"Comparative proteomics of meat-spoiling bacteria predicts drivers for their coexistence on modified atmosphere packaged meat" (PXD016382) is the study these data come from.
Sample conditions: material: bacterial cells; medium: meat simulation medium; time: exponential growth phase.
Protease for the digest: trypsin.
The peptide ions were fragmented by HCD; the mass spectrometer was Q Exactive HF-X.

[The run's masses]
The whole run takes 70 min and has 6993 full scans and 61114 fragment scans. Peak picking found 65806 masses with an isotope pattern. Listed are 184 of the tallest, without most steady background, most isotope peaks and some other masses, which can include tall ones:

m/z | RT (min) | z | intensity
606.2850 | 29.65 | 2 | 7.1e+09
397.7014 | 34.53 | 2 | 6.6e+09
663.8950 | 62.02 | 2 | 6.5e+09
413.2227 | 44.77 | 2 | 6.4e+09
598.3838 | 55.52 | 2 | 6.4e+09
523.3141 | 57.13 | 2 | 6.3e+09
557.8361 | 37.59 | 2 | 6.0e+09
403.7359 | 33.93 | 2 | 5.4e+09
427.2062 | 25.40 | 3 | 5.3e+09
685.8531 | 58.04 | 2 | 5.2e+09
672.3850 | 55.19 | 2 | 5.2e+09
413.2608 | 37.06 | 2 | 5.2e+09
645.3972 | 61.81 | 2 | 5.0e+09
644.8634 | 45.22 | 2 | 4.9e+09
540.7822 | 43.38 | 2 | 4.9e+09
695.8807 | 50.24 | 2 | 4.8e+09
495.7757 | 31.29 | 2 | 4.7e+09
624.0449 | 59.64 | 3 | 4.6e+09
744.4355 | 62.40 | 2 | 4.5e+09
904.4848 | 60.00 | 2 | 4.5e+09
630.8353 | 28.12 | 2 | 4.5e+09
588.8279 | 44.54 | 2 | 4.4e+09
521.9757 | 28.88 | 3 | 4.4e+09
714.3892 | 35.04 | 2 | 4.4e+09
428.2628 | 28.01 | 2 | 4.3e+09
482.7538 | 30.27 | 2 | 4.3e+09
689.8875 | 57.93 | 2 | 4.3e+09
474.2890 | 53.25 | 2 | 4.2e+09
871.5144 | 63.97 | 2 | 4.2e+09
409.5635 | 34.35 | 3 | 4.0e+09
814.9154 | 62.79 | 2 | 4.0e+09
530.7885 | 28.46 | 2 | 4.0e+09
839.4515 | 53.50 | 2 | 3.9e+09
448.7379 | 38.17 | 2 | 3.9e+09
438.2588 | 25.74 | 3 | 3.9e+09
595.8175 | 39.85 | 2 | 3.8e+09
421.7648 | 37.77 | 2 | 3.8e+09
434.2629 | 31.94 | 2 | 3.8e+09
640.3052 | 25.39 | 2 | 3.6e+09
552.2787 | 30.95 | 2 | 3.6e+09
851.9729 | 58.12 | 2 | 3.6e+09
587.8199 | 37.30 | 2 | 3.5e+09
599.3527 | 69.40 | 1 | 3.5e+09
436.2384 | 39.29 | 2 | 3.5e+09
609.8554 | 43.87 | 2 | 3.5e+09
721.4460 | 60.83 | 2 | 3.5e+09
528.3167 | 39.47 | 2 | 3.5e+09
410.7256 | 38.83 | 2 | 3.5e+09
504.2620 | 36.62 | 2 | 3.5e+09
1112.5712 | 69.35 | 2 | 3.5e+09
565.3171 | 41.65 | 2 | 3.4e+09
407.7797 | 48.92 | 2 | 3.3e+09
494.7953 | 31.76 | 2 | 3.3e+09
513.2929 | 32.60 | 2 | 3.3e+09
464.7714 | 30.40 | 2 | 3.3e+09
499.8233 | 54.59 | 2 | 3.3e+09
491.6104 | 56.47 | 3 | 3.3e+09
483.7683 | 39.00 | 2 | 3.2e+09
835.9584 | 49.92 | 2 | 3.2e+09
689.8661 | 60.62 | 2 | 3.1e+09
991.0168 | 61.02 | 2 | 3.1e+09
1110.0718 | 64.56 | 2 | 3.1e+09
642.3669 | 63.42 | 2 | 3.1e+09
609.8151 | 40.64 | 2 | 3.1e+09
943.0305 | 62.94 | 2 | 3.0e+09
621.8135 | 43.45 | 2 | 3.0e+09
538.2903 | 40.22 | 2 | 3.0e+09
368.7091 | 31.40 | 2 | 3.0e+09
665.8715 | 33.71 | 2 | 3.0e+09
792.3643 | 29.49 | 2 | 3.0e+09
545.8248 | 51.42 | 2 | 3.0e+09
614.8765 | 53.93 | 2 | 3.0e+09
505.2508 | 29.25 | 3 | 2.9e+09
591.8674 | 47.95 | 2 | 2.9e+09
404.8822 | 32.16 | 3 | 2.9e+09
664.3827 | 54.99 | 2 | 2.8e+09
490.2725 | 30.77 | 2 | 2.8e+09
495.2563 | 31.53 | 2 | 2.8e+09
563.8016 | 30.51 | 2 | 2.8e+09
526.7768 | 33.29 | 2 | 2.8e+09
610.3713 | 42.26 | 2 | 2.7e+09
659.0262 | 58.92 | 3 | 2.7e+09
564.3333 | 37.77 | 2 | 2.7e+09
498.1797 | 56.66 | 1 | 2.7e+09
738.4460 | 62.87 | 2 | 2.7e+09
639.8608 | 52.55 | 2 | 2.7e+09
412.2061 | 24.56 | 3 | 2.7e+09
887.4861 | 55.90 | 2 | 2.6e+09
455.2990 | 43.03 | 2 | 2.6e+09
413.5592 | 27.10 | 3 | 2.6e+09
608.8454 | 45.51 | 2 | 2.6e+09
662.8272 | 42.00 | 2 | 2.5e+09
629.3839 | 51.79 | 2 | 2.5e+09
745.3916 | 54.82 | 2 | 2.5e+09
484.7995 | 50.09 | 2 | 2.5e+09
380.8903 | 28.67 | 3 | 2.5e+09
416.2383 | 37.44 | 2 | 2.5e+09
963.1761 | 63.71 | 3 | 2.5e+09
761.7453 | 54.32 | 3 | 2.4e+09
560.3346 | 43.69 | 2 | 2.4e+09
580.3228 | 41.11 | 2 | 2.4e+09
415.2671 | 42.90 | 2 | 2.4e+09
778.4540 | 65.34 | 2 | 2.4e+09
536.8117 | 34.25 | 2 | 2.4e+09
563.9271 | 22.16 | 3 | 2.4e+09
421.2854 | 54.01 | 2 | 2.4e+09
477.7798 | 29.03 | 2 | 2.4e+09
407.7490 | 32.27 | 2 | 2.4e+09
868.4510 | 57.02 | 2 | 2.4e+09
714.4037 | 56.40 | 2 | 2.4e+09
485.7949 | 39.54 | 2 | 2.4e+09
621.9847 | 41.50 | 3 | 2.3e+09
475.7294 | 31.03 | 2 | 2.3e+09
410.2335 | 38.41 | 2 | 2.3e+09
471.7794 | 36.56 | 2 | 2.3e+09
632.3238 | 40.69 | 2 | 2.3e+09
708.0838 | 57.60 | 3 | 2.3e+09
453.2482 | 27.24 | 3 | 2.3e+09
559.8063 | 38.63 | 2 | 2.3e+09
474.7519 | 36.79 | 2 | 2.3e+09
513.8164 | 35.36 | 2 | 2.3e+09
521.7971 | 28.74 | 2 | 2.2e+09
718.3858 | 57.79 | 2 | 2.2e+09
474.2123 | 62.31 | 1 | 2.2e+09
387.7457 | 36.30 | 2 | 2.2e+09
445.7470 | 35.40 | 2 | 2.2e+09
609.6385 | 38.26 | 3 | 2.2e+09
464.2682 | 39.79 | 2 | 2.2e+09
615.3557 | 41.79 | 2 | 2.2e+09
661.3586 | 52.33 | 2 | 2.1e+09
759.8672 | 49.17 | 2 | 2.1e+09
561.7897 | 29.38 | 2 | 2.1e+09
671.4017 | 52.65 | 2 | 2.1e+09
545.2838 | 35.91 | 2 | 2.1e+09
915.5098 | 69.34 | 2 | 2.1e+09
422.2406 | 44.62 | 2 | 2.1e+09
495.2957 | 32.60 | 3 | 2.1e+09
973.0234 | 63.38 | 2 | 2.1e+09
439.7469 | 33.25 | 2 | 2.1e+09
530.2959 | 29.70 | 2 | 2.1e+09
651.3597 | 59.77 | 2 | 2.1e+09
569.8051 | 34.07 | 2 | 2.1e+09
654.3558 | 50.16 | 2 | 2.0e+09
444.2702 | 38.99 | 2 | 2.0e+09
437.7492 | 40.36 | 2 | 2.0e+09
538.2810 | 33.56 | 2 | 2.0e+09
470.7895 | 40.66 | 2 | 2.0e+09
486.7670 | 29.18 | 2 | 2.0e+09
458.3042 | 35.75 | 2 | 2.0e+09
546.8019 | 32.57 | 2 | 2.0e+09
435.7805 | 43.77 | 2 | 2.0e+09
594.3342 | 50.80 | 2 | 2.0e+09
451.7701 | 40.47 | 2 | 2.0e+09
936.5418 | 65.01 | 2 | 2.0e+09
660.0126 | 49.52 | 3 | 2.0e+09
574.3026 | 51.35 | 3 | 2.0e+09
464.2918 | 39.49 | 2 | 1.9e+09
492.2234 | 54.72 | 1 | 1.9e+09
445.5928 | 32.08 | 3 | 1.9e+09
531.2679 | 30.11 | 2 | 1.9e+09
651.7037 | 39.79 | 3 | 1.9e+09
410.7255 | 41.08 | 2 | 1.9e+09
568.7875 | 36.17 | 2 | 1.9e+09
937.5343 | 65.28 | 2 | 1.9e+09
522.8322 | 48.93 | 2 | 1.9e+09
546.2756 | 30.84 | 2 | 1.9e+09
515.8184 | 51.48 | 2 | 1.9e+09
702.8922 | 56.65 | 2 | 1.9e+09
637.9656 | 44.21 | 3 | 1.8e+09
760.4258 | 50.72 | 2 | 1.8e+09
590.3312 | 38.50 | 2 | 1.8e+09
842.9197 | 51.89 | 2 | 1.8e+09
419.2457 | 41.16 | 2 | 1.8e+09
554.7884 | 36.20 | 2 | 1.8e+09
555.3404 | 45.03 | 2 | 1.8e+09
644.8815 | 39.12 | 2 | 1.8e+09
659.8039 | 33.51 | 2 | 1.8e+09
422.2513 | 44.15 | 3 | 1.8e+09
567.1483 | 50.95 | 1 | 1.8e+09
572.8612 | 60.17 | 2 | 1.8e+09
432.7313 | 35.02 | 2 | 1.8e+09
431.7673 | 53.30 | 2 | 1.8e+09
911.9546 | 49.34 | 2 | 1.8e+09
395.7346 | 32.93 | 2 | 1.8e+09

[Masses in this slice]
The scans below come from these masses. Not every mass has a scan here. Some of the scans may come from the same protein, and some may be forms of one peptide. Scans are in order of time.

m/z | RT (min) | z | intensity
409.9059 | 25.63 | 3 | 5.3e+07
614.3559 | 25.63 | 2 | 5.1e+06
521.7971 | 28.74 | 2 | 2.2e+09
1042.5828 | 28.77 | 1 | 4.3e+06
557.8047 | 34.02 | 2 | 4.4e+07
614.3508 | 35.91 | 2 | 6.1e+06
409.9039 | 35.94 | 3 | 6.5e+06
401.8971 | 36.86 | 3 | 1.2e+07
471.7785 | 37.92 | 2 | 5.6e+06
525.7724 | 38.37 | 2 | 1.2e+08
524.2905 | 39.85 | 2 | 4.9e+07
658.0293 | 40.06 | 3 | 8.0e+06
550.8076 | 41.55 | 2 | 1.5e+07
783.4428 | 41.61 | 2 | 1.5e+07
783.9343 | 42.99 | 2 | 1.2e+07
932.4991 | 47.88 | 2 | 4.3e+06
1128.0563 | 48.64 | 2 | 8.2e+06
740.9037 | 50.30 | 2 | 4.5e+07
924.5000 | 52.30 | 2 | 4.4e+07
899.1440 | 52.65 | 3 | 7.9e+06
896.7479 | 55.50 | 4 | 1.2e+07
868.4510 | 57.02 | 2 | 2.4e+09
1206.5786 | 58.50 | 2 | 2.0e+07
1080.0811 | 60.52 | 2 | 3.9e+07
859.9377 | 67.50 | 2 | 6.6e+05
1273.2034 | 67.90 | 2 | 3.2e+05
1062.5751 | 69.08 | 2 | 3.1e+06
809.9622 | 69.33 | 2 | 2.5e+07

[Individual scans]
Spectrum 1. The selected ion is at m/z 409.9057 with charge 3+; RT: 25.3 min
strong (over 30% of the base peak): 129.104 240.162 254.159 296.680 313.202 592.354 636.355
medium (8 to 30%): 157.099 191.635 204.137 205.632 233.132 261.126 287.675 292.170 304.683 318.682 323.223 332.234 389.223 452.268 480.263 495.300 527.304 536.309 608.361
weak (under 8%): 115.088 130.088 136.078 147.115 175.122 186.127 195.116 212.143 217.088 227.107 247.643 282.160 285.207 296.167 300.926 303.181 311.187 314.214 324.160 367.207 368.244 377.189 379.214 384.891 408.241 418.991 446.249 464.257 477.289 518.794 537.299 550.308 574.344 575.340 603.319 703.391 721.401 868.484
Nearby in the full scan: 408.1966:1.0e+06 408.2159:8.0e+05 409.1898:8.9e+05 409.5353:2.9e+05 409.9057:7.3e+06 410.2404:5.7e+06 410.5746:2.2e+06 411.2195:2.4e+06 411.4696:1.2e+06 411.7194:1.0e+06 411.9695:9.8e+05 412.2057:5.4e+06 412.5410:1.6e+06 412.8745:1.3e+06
Peaks accounted for: 147.115 = y1, 204.137 = y2, 332.234 = y3, 495.300 = y4, 592.354 = y5, 296.680 = y5²⁺, 721.401 = y6, 536.309 = y9²⁺, 157.099 = b2, 313.202 = b3, 205.632 = b4²⁺, 254.159 = b5²⁺, 636.355 = b6, 318.682 = b6²⁺, 367.207 = b7²⁺, 130.088 = y1-NH3, 186.127 = y2-H2O, 477.289 = y4-H2O, 703.391 = y6-H2O, 527.304 = y9-H2O²⁺, 129.104 = a2, 285.207 = a3, 608.361 = a6, 195.116 = int PP, 227.107 = int PE, 233.132 = int PY-CO, 261.126 = int PY, 292.170 = int YK, 324.160 = int PPE, 389.223 = int PYK, 446.249 = int PYKG, 480.263 = int RPPE, 136.078 = imm. Y
Top hit: GVRPPEPYKGK 99%

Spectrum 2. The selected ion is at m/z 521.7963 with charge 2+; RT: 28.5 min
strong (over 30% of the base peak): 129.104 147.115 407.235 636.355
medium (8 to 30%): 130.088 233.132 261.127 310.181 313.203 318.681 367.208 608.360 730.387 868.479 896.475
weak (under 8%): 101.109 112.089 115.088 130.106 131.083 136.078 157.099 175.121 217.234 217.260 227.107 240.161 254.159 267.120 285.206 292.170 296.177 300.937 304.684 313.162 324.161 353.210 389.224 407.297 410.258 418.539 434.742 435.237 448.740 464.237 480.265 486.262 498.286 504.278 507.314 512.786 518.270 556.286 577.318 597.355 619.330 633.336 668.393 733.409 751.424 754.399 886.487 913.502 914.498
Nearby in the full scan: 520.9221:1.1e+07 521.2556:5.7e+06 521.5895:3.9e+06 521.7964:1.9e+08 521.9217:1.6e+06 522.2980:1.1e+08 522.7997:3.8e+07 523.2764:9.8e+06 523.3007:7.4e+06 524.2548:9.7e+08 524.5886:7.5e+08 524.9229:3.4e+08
Compared with scan 1, this peptide measures about 185.12 Da lighter. Recurring here: scan 1's b2, b3, b5²⁺, b6, b6²⁺, b7²⁺ and y1. Moved by the same mass: scan 1's y4 to 310.181 (y2 here), y5 to 407.235 (y3 here).
Peaks accounted for: 147.115 = y1, 310.181 = y2, 407.235 = y3, 633.336 = y5, 730.387 = y6, 886.487 = y7, 157.099 = b2, 313.203 = b3, 410.258 = b4, 507.314 = b5, 254.159 = b5²⁺, 636.355 = b6, 318.681 = b6²⁺, 733.409 = b7, 367.208 = b7²⁺, 896.475 = b8, 448.740 = b8²⁺, 130.088 = y1-NH3, 292.170 = y2-H2O, 389.224 = y3-H2O, 518.270 = y4-H2O, 868.479 = y7-H2O, 434.742 = y7-H2O²⁺, 435.237 = y7-NH3²⁺, 296.177 = b3-NH3, 619.330 = b6-NH3, 129.104 = a2, 285.206 = a3, 608.360 = a6, 512.786 = prec-H2O²⁺, 227.107 = int PE, 233.132 = int PY-CO, 261.127 = int PY, 324.161 = int PPE, 480.265 = int RPPE, 101.109 = imm. K, 112.089 = imm. R-NH3, 136.078 = imm. Y, 130.106 = a2 isotope
Top hit: GVRPPEPYK 99%

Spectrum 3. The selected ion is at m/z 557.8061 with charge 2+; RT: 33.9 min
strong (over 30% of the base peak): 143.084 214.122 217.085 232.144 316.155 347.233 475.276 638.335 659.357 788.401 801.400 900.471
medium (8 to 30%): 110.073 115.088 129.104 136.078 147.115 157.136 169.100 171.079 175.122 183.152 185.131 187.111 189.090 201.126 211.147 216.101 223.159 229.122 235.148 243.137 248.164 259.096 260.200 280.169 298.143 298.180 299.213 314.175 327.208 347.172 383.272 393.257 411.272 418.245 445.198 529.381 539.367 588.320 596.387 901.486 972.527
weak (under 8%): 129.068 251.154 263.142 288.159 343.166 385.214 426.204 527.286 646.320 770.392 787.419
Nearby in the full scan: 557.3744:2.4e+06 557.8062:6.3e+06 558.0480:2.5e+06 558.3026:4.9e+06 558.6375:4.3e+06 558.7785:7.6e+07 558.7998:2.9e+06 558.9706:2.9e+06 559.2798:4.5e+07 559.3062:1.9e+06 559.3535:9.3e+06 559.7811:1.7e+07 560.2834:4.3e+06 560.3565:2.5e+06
Peaks accounted for: 175.122 = y1, 232.144 = y2, 347.172 = y3, 588.320 = y5, 659.357 = y6, 788.401 = y7, 901.486 = y8, 972.527 = y9, 143.084 = b2, 214.122 = b3, 327.208 = b4, 527.286 = b6, 770.392 = y7-H2O, 115.088 = a2, 299.213 = a4, 314.175 = int AIE, 385.214 = int AAIE
Top hit: AAAIEAIQN[Deamidated]GR 99%

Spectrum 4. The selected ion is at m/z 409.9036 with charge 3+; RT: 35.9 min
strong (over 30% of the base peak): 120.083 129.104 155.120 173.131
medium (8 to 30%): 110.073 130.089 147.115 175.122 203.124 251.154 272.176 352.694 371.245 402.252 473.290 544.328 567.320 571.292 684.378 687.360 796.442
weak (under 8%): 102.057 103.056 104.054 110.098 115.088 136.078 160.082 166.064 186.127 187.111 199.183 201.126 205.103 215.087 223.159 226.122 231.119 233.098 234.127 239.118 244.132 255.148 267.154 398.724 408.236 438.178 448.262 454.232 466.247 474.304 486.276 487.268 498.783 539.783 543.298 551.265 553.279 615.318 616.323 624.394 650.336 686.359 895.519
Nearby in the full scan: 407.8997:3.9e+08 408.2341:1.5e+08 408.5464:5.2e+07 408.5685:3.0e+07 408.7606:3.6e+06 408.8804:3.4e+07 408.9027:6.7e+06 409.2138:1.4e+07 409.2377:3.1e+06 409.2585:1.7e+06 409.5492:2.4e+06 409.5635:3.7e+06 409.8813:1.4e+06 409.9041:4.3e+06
Peaks accounted for: 175.122 = y1, 402.252 = y3, 473.290 = y4, 544.328 = y5, 571.292 = b5, 684.378 = b6, 553.279 = b5-H2O, 102.057 = a1, 543.298 = a5
Top hit: ERVGELAANIR 99%

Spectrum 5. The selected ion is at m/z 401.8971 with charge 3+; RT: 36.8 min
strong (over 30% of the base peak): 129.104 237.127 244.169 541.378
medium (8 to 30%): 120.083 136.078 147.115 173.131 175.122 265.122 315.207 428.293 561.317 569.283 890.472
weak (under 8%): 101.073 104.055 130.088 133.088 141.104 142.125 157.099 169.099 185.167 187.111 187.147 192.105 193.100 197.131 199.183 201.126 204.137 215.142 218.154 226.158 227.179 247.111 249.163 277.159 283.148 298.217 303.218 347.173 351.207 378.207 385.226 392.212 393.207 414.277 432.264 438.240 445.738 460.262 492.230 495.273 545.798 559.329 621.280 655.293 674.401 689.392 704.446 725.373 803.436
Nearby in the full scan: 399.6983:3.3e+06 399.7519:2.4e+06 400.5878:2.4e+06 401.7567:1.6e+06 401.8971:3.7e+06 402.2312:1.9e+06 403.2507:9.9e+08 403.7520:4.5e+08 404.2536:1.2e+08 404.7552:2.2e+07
Peaks accounted for: 175.122 = y1, 303.218 = y2, 432.264 = y3, 803.436 = y6, 890.472 = y7, 445.738 = y7²⁺, 495.273 = y8²⁺, 545.798 = y9²⁺, 215.142 = b2, 197.131 = b2-H2O, 187.147 = a2
Top hit: ITVSELEEKR 90%

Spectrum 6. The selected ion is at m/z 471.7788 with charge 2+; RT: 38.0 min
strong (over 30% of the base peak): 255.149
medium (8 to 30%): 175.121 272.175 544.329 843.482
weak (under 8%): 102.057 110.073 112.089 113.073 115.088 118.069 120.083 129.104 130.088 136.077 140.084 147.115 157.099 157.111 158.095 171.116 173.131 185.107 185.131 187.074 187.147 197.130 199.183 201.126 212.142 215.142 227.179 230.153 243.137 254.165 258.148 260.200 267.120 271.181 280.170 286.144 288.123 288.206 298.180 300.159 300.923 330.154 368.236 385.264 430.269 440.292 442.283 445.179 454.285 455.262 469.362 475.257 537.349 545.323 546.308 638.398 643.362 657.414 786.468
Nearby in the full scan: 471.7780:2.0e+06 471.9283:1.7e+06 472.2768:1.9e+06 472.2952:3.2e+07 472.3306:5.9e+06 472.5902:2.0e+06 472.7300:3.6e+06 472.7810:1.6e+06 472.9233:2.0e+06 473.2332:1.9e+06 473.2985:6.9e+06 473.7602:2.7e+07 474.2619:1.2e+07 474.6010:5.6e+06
Relative to scan 4, this peptide measures about 285.15 Da lighter. Shared peaks include that scan's y1 and y5. Shifted by that mass: that scan's b5 to 286.144 (b3 here).
Peaks accounted for: 175.121 = y1, 288.206 = y2, 544.329 = y5, 657.414 = y6, 843.482 = y8, 157.099 = b2, 286.144 = b3, 157.111 = y1-H2O, 158.095 = y1-NH3, 271.181 = y2-NH3, 129.104 = a2, 258.148 = a3, 300.159 = int GEL, 102.057 = imm. E, 112.089 = imm. R-NH3
Top hit: VGELAANIR 99%

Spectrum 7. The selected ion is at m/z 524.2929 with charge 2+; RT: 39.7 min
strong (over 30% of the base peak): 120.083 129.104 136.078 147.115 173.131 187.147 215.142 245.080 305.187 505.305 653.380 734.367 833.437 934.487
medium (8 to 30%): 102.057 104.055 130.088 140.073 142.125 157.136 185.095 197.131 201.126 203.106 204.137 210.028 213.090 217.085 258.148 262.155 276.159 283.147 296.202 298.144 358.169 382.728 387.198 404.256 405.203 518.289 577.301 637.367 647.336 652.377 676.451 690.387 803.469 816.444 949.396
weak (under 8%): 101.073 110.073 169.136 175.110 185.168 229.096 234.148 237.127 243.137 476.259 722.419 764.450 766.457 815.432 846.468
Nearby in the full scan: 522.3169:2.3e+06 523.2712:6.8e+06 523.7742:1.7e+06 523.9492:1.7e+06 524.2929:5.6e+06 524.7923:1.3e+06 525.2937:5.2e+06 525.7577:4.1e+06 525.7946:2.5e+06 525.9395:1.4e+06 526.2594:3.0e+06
Relative to scan 5, the neutral mass is about 156.10 Da lighter. The peaks in common include that scan's b2. Shifted by that mass: scan 5's y2 to 147.115 (y1 here), y3 to 276.159 (y2 here), y6 to 647.336 (y5 here), y7 to 734.367 (y6 here).
Peaks accounted for: 147.115 = y1, 276.159 = y2, 405.203 = y3, 518.289 = y4, 647.336 = y5, 734.367 = y6, 833.437 = y7, 934.487 = y8, 215.142 = b2, 129.104 = y1-H2O, 130.088 = y1-NH3, 258.148 = y2-H2O, 815.432 = y7-H2O, 197.131 = b2-H2O, 296.202 = b3-H2O, 187.147 = a2, 102.057 = imm. E
Top hit: ITVSELEEK 90%
Probable co-eluting peptide: ETYFTVTGK, charge 2, m/z 523.27; its peaks: 204.137 = y2, 305.187 = y3, 404.256 = y4, 505.305 = y5, 652.377 = y6

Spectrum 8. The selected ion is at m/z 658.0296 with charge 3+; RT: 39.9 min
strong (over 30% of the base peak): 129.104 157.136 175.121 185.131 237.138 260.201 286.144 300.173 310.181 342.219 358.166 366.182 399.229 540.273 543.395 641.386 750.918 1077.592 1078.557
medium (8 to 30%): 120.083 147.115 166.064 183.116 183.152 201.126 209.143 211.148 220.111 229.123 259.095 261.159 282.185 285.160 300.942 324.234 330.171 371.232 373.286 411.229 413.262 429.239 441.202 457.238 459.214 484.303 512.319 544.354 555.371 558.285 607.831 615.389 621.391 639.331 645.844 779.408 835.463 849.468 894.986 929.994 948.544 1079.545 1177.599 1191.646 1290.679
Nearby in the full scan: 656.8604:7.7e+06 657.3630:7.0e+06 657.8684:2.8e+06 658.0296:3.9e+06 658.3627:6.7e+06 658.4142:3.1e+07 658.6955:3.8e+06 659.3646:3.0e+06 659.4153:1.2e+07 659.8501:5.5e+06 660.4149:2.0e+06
Peaks accounted for: 147.115 = y1, 310.181 = y2, 779.408 = y6, 1177.599 = y10, 1290.679 = y11, 645.844 = y11²⁺, 750.918 = y13²⁺, 929.994 = y17²⁺, 185.131 = b2, 129.104 = y1-H2O, 157.136 = a2
Top hit: LAEGTPILVNGQPEKDYK 90%

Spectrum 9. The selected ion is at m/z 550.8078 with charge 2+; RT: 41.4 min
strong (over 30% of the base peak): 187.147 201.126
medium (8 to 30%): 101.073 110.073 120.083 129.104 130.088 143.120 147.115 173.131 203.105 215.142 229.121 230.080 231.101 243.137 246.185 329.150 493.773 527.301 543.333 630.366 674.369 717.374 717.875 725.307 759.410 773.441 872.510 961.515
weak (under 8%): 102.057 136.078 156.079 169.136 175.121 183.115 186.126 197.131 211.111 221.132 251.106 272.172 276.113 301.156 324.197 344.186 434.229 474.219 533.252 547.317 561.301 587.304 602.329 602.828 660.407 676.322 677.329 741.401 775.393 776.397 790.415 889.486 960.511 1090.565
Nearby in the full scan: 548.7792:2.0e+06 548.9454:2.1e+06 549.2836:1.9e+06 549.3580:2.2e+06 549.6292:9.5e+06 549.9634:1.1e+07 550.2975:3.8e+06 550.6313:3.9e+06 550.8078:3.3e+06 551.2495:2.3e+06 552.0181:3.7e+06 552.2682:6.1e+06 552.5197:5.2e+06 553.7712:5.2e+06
Peaks accounted for: 175.121 = y1, 543.333 = y5, 272.172 = y5²⁺, 630.366 = y6, 759.410 = y7, 229.121 = b2, 741.401 = y7-H2O, 211.111 = b2-H2O, 324.197 = b3-H2O, 102.057 = a1, 201.126 = a2
Top hit: EVIESPLTGR 99%

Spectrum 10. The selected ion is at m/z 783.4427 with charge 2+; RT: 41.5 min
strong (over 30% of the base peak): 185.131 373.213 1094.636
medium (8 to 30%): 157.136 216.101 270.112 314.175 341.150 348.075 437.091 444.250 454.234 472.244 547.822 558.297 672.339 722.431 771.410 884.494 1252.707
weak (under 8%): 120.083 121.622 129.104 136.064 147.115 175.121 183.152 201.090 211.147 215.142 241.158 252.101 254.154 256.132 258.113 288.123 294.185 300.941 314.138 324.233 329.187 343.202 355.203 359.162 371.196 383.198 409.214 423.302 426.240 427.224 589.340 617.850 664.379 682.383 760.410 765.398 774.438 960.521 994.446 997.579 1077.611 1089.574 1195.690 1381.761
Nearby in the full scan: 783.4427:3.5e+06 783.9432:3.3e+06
Against scan 8, the neutral mass is about 406.20 Da lighter. Recurring here: that scan's b2 and y1. Moved by the same mass, divided by the ion's charge: that scan's y6 to 373.213 (y3 here), y10 to 771.410 (y7 here), y11 to 884.494 (y8 here), y13²⁺ to 547.822 (y10²⁺ here).
Peaks accounted for: 147.115 = y1, 373.213 = y3, 558.297 = y5, 672.339 = y6, 771.410 = y7, 884.494 = y8, 997.579 = y9, 1094.636 = y10, 547.822 = y10²⁺, 1195.690 = y11, 1252.707 = y12, 1381.761 = y13, 185.131 = b2, 314.175 = b3, 371.196 = b4, 472.244 = b5, 682.383 = b7, 129.104 = y1-H2O, 355.203 = y3-H2O, 1077.611 = y10-NH3, 589.340 = y11-H2O²⁺, 617.850 = y12-H2O²⁺, 454.234 = b5-H2O, 664.379 = b7-H2O, 157.136 = a2, 343.202 = a4, 444.250 = a5, 774.438 = prec-H2O²⁺, 183.152 = int PI-CO, 201.090 = int AE, 211.147 = int PI, 256.132 = int GTP, 258.113 = int AEG, 270.112 = int EGT-H2O, 288.123 = int EGT, 324.233 = int PIL, 359.162 = int AEGT, 423.302 = int PILV
Top hit: LAEGTPILVNGQPEK 99%

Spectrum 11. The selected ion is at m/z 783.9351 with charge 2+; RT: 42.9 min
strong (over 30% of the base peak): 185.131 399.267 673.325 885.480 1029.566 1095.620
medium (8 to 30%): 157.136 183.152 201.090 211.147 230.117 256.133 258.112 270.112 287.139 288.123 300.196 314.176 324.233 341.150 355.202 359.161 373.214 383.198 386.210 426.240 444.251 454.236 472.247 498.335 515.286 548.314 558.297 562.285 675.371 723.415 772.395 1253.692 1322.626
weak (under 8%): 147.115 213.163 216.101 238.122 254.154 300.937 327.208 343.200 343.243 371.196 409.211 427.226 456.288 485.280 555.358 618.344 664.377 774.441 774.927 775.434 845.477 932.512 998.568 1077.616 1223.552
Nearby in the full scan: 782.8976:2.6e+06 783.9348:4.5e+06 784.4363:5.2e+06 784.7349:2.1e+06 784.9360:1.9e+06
Against scan 10, this peptide measures about 0.98 Da heavier. Shared peaks include scan 10's b2, b3, b4, b5, y1, y3 and y5. Shifted by that mass: that scan's y6 to 673.325, y7 to 772.395, y8 to 885.480, y9 to 998.568, y10 to 1095.620.
Peaks accounted for: 147.115 = y1, 373.214 = y3, 558.297 = y5, 673.325 = y6, 772.395 = y7, 885.480 = y8, 998.568 = y9, 1095.620 = y10, 548.314 = y10²⁺, 1253.692 = y12, 185.131 = b2, 314.176 = b3, 371.196 = b4, 472.247 = b5, 355.202 = y3-H2O, 1077.616 = y10-H2O, 618.344 = y12-H2O²⁺, 454.236 = b5-H2O, 664.377 = b7-H2O, 157.136 = a2, 343.200 = a4, 444.251 = a5, 774.927 = prec-H2O²⁺, 183.152 = int PI-CO, 201.090 = int AE, 211.147 = int PI, 213.163 = int LV, 238.122 = int GTP-H2O, 256.133 = int GTP, 258.112 = int AEG, 270.112 = int EGT-H2O, 288.123 = int EGT, 324.233 = int PIL, 359.161 = int AEGT, 775.434 = prec-H2O²⁺ isotope
Top hit: LAEGTPILVN[Deamidated]GQPEK 99%

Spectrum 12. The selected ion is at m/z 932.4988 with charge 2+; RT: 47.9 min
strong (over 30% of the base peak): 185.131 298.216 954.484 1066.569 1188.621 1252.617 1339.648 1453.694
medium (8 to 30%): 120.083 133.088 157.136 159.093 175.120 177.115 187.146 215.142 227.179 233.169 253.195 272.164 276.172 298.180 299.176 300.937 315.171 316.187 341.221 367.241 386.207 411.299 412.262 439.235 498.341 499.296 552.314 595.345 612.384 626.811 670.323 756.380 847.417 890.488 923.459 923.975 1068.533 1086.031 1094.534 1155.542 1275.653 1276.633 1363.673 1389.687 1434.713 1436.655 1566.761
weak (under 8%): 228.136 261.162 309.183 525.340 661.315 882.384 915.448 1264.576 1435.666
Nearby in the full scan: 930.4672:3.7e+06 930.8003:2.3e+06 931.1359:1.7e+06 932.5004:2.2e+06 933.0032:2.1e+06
Peaks accounted for: 175.120 = y1, 276.172 = y2, 439.235 = y3, 552.314 = y4, 756.380 = y6, 954.484 = y8, 1068.533 = y9, 1155.542 = y10, 1252.617 = y11, 626.811 = y11²⁺, 1339.648 = y12, 670.323 = y12²⁺, 1453.694 = y13, 1566.761 = y14, 185.131 = b2, 298.216 = b3, 411.299 = b4, 525.340 = b5, 612.384 = b6, 890.488 = y8-CH4SO, 1188.621 = y11-CH4SO, 1275.653 = y12-CH4SO, 661.315 = y12-H2O²⁺, 1389.687 = y13-CH4SO, 1435.666 = y13-H2O, 1436.655 = y13-NH3, 595.345 = b6-NH3, 157.136 = a2, 923.975 = prec-NH3²⁺, 227.179 = int LI, 228.136 = int LN, 315.171 = int LNS, 341.221 = int ILN
Top hit: ALILNSPSNPTGM[Oxidation]IYTR 99%

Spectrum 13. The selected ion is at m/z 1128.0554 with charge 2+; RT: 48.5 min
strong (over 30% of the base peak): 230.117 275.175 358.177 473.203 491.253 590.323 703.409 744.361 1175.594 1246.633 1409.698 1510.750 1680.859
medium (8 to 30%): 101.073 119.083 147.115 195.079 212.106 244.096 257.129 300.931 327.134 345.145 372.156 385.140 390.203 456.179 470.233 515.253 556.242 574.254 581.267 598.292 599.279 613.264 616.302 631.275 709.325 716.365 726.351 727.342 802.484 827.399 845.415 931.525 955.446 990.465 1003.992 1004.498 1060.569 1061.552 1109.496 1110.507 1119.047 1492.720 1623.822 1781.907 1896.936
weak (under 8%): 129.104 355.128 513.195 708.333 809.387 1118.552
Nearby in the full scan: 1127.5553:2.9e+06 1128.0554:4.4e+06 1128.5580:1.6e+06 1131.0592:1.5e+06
Peaks accounted for: 147.115 = y1, 275.175 = y3, 390.203 = y4, 491.253 = y5, 590.323 = y6, 703.409 = y7, 802.484 = y8, 931.525 = y9, 1060.569 = y10, 1175.594 = y11, 1246.633 = y12, 1409.698 = y13, 1510.750 = y14, 1623.822 = y15, 1680.859 = y16, 1781.907 = y17, 1896.936 = y18, 230.117 = b2, 358.177 = b3, 473.203 = b4, 574.254 = b5, 631.275 = b6, 744.361 = b7, 845.415 = b8, 129.104 = y1-H2O, 1003.992 = y19-H2O²⁺, 212.106 = b2-H2O, 456.179 = b4-NH3, 556.242 = b5-H2O, 613.264 = b6-H2O, 726.351 = b7-H2O, 727.342 = b7-NH3, 827.399 = b8-H2O, 990.465 = b9-H2O, 716.365 = a7, 1118.552 = prec-H2O²⁺, 1119.047 = prec-NH3²⁺, 244.096 = int QD, 257.129 = int QQ, 327.134 = int QDT-H2O, 345.145 = int QDT, 372.156 = int QQD, 101.073 = imm. Q, 1004.498 = y19-H2O²⁺ isotope
Top hit: TQQDTGLTYADEEVIVTDGAK isolated at M+1 99%

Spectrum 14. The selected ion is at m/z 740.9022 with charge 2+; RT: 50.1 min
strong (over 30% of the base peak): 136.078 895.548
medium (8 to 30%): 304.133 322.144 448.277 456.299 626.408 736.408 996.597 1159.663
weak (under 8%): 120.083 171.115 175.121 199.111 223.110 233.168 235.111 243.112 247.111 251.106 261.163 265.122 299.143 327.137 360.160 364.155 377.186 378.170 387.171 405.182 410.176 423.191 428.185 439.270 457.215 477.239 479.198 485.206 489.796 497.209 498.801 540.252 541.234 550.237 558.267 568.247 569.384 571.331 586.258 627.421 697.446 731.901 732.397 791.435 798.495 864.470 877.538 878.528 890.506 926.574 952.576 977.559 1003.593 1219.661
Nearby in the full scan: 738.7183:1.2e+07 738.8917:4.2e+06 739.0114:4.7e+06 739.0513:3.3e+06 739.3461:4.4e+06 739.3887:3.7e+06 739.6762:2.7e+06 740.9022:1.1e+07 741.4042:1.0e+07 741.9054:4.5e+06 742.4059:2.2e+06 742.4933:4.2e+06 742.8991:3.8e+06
Peaks accounted for: 175.121 = y1, 456.299 = y4, 569.384 = y5, 626.408 = y6, 697.446 = y7, 798.495 = y8, 895.548 = y9, 448.277 = y9²⁺, 996.597 = y10, 498.801 = y10²⁺, 1159.663 = y11, 322.144 = b3, 485.206 = b4, 586.258 = b5, 439.270 = y4-NH3, 877.538 = y9-H2O, 878.528 = y9-NH3, 489.796 = y10-H2O²⁺, 571.331 = y11-H2O²⁺, 304.133 = b3-H2O, 568.247 = b5-H2O, 457.215 = a4, 558.267 = a5, 731.901 = prec-H2O²⁺, 171.115 = int GL, 199.111 = int TP, 223.110 = int SY-CO, 247.111 = int YT-H2O, 251.106 = int SY, 265.122 = int YT, 299.143 = int YY-CO, 327.137 = int YY, 410.176 = int YYT-H2O, 428.185 = int YYT, 136.078 = imm. Y, 732.397 = prec-H2O²⁺ isotope
Top hit: ASYYTPTAGLPALR 99%
Probable co-eluting peptide: LFNQLQPYTISR, charge 2, m/z 740.41; its peaks: 261.163 = b2, 736.408 = y6, 864.470 = y7, 977.559 = y8, 1219.661 = y10

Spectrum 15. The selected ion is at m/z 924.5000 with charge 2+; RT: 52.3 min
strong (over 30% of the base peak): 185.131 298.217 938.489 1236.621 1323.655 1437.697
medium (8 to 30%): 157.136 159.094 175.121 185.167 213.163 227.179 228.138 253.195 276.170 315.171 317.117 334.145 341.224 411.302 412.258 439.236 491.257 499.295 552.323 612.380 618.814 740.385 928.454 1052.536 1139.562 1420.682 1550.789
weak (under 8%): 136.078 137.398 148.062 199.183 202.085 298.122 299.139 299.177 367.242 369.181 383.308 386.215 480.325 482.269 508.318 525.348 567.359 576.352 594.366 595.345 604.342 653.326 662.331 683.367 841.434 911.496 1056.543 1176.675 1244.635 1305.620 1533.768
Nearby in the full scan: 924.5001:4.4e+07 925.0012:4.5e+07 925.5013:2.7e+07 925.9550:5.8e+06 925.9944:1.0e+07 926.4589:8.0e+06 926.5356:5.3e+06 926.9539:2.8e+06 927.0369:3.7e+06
Relative to scan 12, the neutral mass is about 16.00 Da lighter. The peaks in common include that scan's b3, b4, b5, b6, y1, y2, y3 and y4. Shifted by that mass: that scan's y6 to 740.385, y8 to 938.489, y9 to 1052.536, y10 to 1139.562, y11 to 1236.621.
Peaks accounted for: 175.121 = y1, 276.170 = y2, 439.236 = y3, 552.323 = y4, 683.367 = y5, 740.385 = y6, 841.434 = y7, 938.489 = y8, 1052.536 = y9, 1139.562 = y10, 1236.621 = y11, 618.814 = y11²⁺, 1323.655 = y12, 662.331 = y12²⁺, 1437.697 = y13, 1550.789 = y14, 185.131 = b2, 298.217 = b3, 411.302 = b4, 525.348 = b5, 612.380 = b6, 653.326 = y12-H2O²⁺, 1420.682 = y13-NH3, 1533.768 = y14-NH3, 508.318 = b5-NH3, 594.366 = b6-H2O, 157.136 = a2, 383.308 = a4, 199.183 = int LI-CO, 202.085 = int NS, 227.179 = int LI, 228.138 = int LN, 299.139 = int NSP, 315.171 = int LNS, 341.224 = int ILN, 136.078 = imm. Y
Top hit: ALILNSPSNPTGMIYTR 99%
Probable co-eluting peptide: IVYDITSKPPATVEWE, charge 2, m/z 924.49; its peaks: 148.062 = y1, 213.163 = b2, 334.145 = y2, 491.257 = b4, 604.342 = b5, 928.454 = y8, 1056.543 = y9, 1244.635 = y11

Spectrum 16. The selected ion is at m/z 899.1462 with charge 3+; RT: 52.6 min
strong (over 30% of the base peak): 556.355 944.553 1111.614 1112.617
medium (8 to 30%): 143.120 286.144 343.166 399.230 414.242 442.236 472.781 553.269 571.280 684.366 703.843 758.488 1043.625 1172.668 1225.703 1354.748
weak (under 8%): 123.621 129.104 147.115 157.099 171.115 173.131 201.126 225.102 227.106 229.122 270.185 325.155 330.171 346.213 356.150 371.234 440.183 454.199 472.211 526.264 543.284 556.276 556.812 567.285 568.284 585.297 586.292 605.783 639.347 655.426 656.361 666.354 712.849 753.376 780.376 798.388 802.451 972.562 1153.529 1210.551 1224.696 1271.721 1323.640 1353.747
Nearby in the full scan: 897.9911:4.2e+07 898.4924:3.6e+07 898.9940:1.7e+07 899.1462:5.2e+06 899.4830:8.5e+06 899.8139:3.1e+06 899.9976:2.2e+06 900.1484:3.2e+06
Peaks accounted for: 147.115 = y1, 944.553 = y9, 472.781 = y9²⁺, 1043.625 = y10, 1172.668 = y11, 225.102 = b2, 798.388 = b7, 1153.529 = b10, 1210.551 = b11, 605.783 = b11²⁺, 1323.640 = b12, 712.849 = b13²⁺, 129.104 = y1-H2O, 780.376 = b7-H2O, 703.843 = b13-H2O²⁺, 753.376 = b14-H2O²⁺, 330.171 = int TVE, 356.150 = int PEE, 371.234 = int GITV, 586.292 = int PSNTSV
Top hit: SHPVEFTPEEGITVEVPSNTSVIVK 90%

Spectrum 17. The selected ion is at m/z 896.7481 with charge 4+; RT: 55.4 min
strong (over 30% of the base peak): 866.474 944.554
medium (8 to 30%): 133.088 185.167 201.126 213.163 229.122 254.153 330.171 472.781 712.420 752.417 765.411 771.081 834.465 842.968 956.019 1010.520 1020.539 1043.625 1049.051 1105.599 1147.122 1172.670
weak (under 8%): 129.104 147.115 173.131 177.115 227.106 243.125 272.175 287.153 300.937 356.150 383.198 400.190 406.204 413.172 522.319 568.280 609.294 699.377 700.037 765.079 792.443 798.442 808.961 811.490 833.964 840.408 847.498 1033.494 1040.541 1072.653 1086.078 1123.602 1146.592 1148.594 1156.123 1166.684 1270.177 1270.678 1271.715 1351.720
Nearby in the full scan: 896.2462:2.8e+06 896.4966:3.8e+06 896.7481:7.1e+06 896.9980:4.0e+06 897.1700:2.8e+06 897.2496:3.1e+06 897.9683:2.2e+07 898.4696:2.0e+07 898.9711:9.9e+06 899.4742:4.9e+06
Peaks accounted for: 147.115 = y1, 847.498 = y8, 944.554 = y9, 472.781 = y9²⁺, 1043.625 = y10, 522.319 = y10²⁺, 1172.670 = y11, 792.443 = b14²⁺, 842.968 = b15²⁺, 956.019 = b17²⁺, 1020.539 = b18²⁺, 1049.051 = b19²⁺, 1105.599 = b20²⁺, 1156.123 = b21²⁺, 771.081 = b21³⁺, 1270.177 = b23²⁺, 129.104 = y1-H2O, 833.964 = b15-H2O²⁺, 1040.541 = b19-NH3²⁺, 1147.122 = b21-H2O²⁺, 330.171 = int TVE, 356.150 = int PEE, 400.190 = int PSNT, 413.172 = int PEEG, 834.465 = b15-H2O²⁺ isotope, 1270.678 = b23²⁺ isotope
Top hit: KLVLNVGYSHPVEFTPEEGITVEVPSNTSVIVK isolated at M+2 90%

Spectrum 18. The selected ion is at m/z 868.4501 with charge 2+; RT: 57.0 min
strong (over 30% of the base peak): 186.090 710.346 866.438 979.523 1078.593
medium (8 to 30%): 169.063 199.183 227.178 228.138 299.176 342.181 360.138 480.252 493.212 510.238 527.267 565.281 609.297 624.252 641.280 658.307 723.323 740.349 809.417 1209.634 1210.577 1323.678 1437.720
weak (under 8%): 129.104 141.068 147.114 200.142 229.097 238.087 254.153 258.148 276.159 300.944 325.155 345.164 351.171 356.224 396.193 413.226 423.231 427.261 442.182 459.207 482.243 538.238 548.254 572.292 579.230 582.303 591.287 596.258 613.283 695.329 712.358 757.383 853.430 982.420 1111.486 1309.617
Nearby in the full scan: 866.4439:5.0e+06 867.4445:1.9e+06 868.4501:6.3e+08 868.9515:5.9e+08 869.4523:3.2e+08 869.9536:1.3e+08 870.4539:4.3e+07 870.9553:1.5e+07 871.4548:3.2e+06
Peaks accounted for: 147.114 = y1, 276.159 = y2, 423.231 = y3, 480.252 = y4, 609.297 = y5, 710.346 = y6, 809.417 = y7, 866.438 = y8, 979.523 = y9, 1078.593 = y10, 1209.634 = y11, 1323.678 = y12, 1437.720 = y13, 186.090 = b2, 299.176 = b3, 527.267 = b5, 658.307 = b6, 757.383 = b7, 129.104 = y1-H2O, 258.148 = y2-H2O, 591.287 = y5-H2O, 169.063 = b2-NH3, 396.193 = b4-NH3, 510.238 = b5-NH3, 641.280 = b6-NH3, 740.349 = b7-NH3, 853.430 = b8-NH3, 200.142 = int NL-CO, 228.138 = int NL, 229.097 = int NN, 342.181 = int NLN, 345.164 = int NMV, 360.138 = int NNM, 459.207 = int NNMV
Top hit: ANLNNMVIGVTEGFEK 99%
Probable co-eluting peptide: LIEAVVETDEDLMMK, charge 2, m/z 868.44; its peaks: 227.178 = b2, 356.224 = b3, 427.261 = b4, 1111.486 = y9, 1309.617 = y11

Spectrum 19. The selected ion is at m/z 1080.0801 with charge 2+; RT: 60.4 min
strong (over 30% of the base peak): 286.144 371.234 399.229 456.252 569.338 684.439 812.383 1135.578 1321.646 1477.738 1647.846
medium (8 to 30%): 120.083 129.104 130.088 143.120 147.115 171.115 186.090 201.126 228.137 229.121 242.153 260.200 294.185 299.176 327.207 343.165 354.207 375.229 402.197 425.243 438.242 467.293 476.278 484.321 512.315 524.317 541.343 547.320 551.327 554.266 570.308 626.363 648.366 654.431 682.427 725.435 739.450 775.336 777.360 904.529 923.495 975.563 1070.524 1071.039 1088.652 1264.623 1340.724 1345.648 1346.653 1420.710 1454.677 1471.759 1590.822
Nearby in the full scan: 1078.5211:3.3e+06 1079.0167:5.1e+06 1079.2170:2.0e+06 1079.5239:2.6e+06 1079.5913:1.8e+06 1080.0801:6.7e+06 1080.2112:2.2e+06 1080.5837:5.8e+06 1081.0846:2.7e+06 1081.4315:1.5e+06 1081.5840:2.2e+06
Peaks accounted for: 147.115 = y1, 260.200 = y2, 476.278 = y4, 547.320 = y5, 648.366 = y6, 923.495 = y8, 1135.578 = y10, 1264.623 = y11, 1321.646 = y12, 1420.710 = y13, 1477.738 = y14, 1590.822 = y15, 1647.846 = y16, 171.115 = b2, 286.144 = b3, 399.229 = b4, 512.315 = b5, 569.338 = b6, 682.427 = b7, 739.450 = b8, 129.104 = y1-H2O, 130.088 = y1-NH3, 551.327 = b6-H2O, 143.120 = a2, 371.234 = a4, 484.321 = a5, 541.343 = a6, 654.431 = a7, 201.126 = int ID-CO, 228.137 = int GLG, 229.121 = int ID, 327.207 = int GLGV, 343.165 = int GVGE, 120.083 = imm. F
Top hit: GIDIIGLGVGEPDFQTADTIK 98%

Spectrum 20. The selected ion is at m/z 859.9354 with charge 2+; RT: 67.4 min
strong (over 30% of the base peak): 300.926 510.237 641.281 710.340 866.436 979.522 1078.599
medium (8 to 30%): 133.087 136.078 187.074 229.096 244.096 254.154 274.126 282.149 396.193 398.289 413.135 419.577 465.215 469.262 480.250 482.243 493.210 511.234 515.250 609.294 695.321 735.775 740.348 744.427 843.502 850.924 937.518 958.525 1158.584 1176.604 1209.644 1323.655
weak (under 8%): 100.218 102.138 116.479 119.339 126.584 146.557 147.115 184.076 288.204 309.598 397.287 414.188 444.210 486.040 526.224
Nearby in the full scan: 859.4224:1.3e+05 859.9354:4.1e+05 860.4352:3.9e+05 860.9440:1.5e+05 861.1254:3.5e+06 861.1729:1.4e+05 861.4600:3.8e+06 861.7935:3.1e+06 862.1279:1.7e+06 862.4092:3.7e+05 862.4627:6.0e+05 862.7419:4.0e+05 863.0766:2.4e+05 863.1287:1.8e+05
Relative to scan 18, this peptide measures about 17.03 Da lighter. Recurring here: scan 18's y1, y4, y5, y6, y8, y9, y10 and y11. Moved by the same mass: scan 18's b3 to 282.149, b5 to 510.237, b6 to 641.281, b7 to 740.348.
Peaks accounted for: 147.115 = y1, 480.250 = y4, 609.294 = y5, 710.340 = y6, 866.436 = y8, 979.522 = y9, 1078.599 = y10, 1209.644 = y11, 282.149 = b3, 396.193 = b4, 510.237 = b5, 641.281 = b6, 740.348 = b7, 493.210 = b5-NH3, 254.154 = a3, 482.243 = a5, 850.924 = prec-H2O²⁺, 187.074 = int EG, 229.096 = int NN
Top hit: AN[Ammonia-loss]LNNMVIGVTEGFEK 65% or ANLN[Ammonia-loss]NMVIGVTEGFEK 5%

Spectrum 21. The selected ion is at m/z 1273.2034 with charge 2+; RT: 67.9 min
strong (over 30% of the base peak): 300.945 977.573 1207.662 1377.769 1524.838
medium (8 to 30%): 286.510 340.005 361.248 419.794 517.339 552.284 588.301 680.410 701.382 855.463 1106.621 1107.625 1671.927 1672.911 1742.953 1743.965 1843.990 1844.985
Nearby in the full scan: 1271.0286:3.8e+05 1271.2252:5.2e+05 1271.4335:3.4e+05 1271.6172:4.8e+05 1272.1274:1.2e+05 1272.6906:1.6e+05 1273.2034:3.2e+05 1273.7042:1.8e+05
Peaks accounted for: 361.248 = y3, 517.339 = y5, 680.410 = y6, 977.573 = y9, 1106.621 = y10, 1207.662 = y11, 1377.769 = y13, 1524.838 = y14, 1671.927 = y15, 1742.953 = y16, 1843.990 = y17, 588.301 = b7, 701.382 = b8, 855.463 = b10-H2O, 1107.625 = y10 isotope, 1743.965 = y16 isotope, 1844.985 = y17 isotope
Top hit: ALAGSSTLTAFFGITEPTVYGVTLK isolated at M+1 99%

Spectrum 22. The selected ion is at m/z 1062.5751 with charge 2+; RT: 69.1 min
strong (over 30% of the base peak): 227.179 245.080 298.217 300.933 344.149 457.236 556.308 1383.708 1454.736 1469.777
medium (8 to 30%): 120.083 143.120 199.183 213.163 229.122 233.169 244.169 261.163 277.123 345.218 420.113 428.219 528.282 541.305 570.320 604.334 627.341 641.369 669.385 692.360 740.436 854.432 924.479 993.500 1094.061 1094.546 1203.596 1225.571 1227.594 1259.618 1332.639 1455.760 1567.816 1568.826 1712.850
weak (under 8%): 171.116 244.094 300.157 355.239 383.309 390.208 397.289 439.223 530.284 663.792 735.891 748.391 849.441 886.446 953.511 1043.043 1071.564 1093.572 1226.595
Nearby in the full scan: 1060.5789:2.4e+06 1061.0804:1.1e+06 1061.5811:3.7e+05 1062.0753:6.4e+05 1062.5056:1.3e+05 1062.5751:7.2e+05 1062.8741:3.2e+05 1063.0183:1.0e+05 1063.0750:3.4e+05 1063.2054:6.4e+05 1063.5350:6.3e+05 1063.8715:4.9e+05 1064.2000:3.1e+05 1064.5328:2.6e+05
Peaks accounted for: 604.334 = y5, 854.432 = y7, 953.511 = y8, 1383.708 = y11, 692.360 = y11²⁺, 1454.736 = y12, 1567.816 = y13, 245.080 = b2, 344.149 = b3, 457.236 = b4, 556.308 = b5, 669.385 = b6, 740.436 = b7, 439.223 = b4-H2O, 213.163 = int VL, 229.122 = int EV, 530.284 = int PFWV, 120.083 = imm. F, 1568.826 = y13 isotope
Top hit: DEVLVLAPFWVSYTEQVK isolated at M+1 99%

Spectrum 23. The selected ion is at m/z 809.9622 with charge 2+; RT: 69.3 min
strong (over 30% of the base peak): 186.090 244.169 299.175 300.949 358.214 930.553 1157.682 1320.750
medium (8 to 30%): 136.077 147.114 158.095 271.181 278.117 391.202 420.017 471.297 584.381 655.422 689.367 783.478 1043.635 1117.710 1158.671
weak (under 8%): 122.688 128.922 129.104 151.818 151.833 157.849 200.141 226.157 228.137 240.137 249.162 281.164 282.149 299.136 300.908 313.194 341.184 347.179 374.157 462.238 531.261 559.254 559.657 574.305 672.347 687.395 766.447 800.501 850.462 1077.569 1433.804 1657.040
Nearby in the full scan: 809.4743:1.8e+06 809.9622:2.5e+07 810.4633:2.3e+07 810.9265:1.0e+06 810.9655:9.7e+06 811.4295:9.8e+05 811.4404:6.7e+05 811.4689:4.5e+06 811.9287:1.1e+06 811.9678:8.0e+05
Peaks accounted for: 147.114 = y1, 244.169 = y2, 358.214 = y3, 471.297 = y4, 584.381 = y5, 655.422 = y6, 783.478 = y7, 930.553 = y8, 1043.635 = y9, 1157.682 = y10, 1320.750 = y11, 186.090 = b2, 299.175 = b3, 462.238 = b4, 689.367 = b6, 129.104 = y1-H2O, 226.157 = y2-H2O, 341.184 = y3-NH3, 766.447 = y7-NH3, 281.164 = b3-H2O, 282.149 = b3-NH3, 559.254 = b5-NH3, 672.347 = b6-NH3, 158.095 = a2, 271.181 = a3, 200.141 = int NL-CO, 228.137 = int NL, 278.117 = int YN, 391.202 = int LYN, 136.077 = imm. Y
Top hit: NALYNLFQAILNPK 99%

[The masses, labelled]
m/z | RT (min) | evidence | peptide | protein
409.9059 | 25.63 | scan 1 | GVRPPEPYKGK | rplF
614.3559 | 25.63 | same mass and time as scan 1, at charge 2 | GVRPPEPYKGK | rplF
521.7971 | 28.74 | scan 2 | GVRPPEPYK | rplF
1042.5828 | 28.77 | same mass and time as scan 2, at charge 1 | GVRPPEPYK | rplF
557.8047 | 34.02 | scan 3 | AAAIEAIQN[Deamidated]GR | Aminotransferase (A0A7Z8CXB5)
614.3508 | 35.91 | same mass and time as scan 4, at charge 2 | ERVGELAANIR | rplF
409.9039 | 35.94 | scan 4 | ERVGELAANIR | rplF
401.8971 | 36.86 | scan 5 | ITVSELEEKR | Aminotransferase (A0A7Z8CXB5)
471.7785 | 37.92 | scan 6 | VGELAANIR | rplF
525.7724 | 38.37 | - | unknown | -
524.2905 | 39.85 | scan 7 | ITVSELEEK | Aminotransferase (A0A7Z8CXB5)
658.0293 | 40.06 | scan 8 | LAEGTPILVNGQPEKDYK | Aminotransferase (A0A7Z8CXB5)
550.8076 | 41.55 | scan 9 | EVIESPLTGR | PTS system sucrose-specific EIIBCA component (A0AAW8RB16)
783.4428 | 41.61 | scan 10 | LAEGTPILVNGQPEK | Aminotransferase (A0A7Z8CXB5)
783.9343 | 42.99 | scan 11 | LAEGTPILVN[Deamidated]GQPEK | Aminotransferase (A0A7Z8CXB5)
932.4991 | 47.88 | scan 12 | ALILNSPSNPTGM[Oxidation]IYTR | Aminotransferase (A0A7Z8CXB5)
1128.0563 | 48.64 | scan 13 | TQQDTGLTYADEEVIVTDGAK isolated at M+1 | Aminotransferase (A0A7Z8CXB5)
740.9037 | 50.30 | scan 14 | ASYYTPTAGLPALR | Aminotransferase (A0A7Z8CXB5)
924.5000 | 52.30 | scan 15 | ALILNSPSNPTGMIYTR | Aminotransferase (A0A7Z8CXB5)
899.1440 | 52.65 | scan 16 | SHPVEFTPEEGITVEVPSNTSVIVK | rplF
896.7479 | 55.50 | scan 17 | KLVLNVGYSHPVEFTPEEGITVEVPSNTSVIVK isolated at M+2 | rplF
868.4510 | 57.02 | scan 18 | ANLNNMVIGVTEGFEK | rplF
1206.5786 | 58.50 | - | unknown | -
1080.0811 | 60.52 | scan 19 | GIDIIGLGVGEPDFQTADTIK | a variant or close relative of Aminotransferase (A0A7Z8CXB5)
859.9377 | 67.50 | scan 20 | AN[Ammonia-loss]LNNMVIGVTEGFEK (uncertain) | rplF, if the peptide is right
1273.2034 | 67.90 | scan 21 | ALAGSSTLTAFFGITEPTVYGVTLK isolated at M+1 | PTS system sucrose-specific EIIBCA component (A0AAW8RB16)
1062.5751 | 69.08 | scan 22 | DEVLVLAPFWVSYTEQVK isolated at M+1 | Aminotransferase (A0A7Z8CXB5)
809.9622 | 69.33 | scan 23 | NALYNLFQAILNPK | Aminotransferase (A0A7Z8CXB5)

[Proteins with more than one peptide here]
- Scans 1, 2, 4, 6, 16, 17 and 18: 7 peptides of Large ribosomal subunit protein uL6 (rplF, A0A2R7ZUG4). These scans cover residues 70-85, 102-134 and 139-160 of its 178 residues. Scan 20 may belong here too.
- Scans 3, 5, 7, 8, 10, 11, 12, 13, 14, 15, 19, 22 and 23: 11 peptides of Aminotransferase (CKN69_10395, A0A7Z8CXB5) or of its close relatives.
- Scans 9 and 21: 2 peptides of PTS system sucrose-specific EIIBCA component (MX635_09640, A0AAW8RB16). These scans cover residues 351-375 and 481-490 of its 629 residues.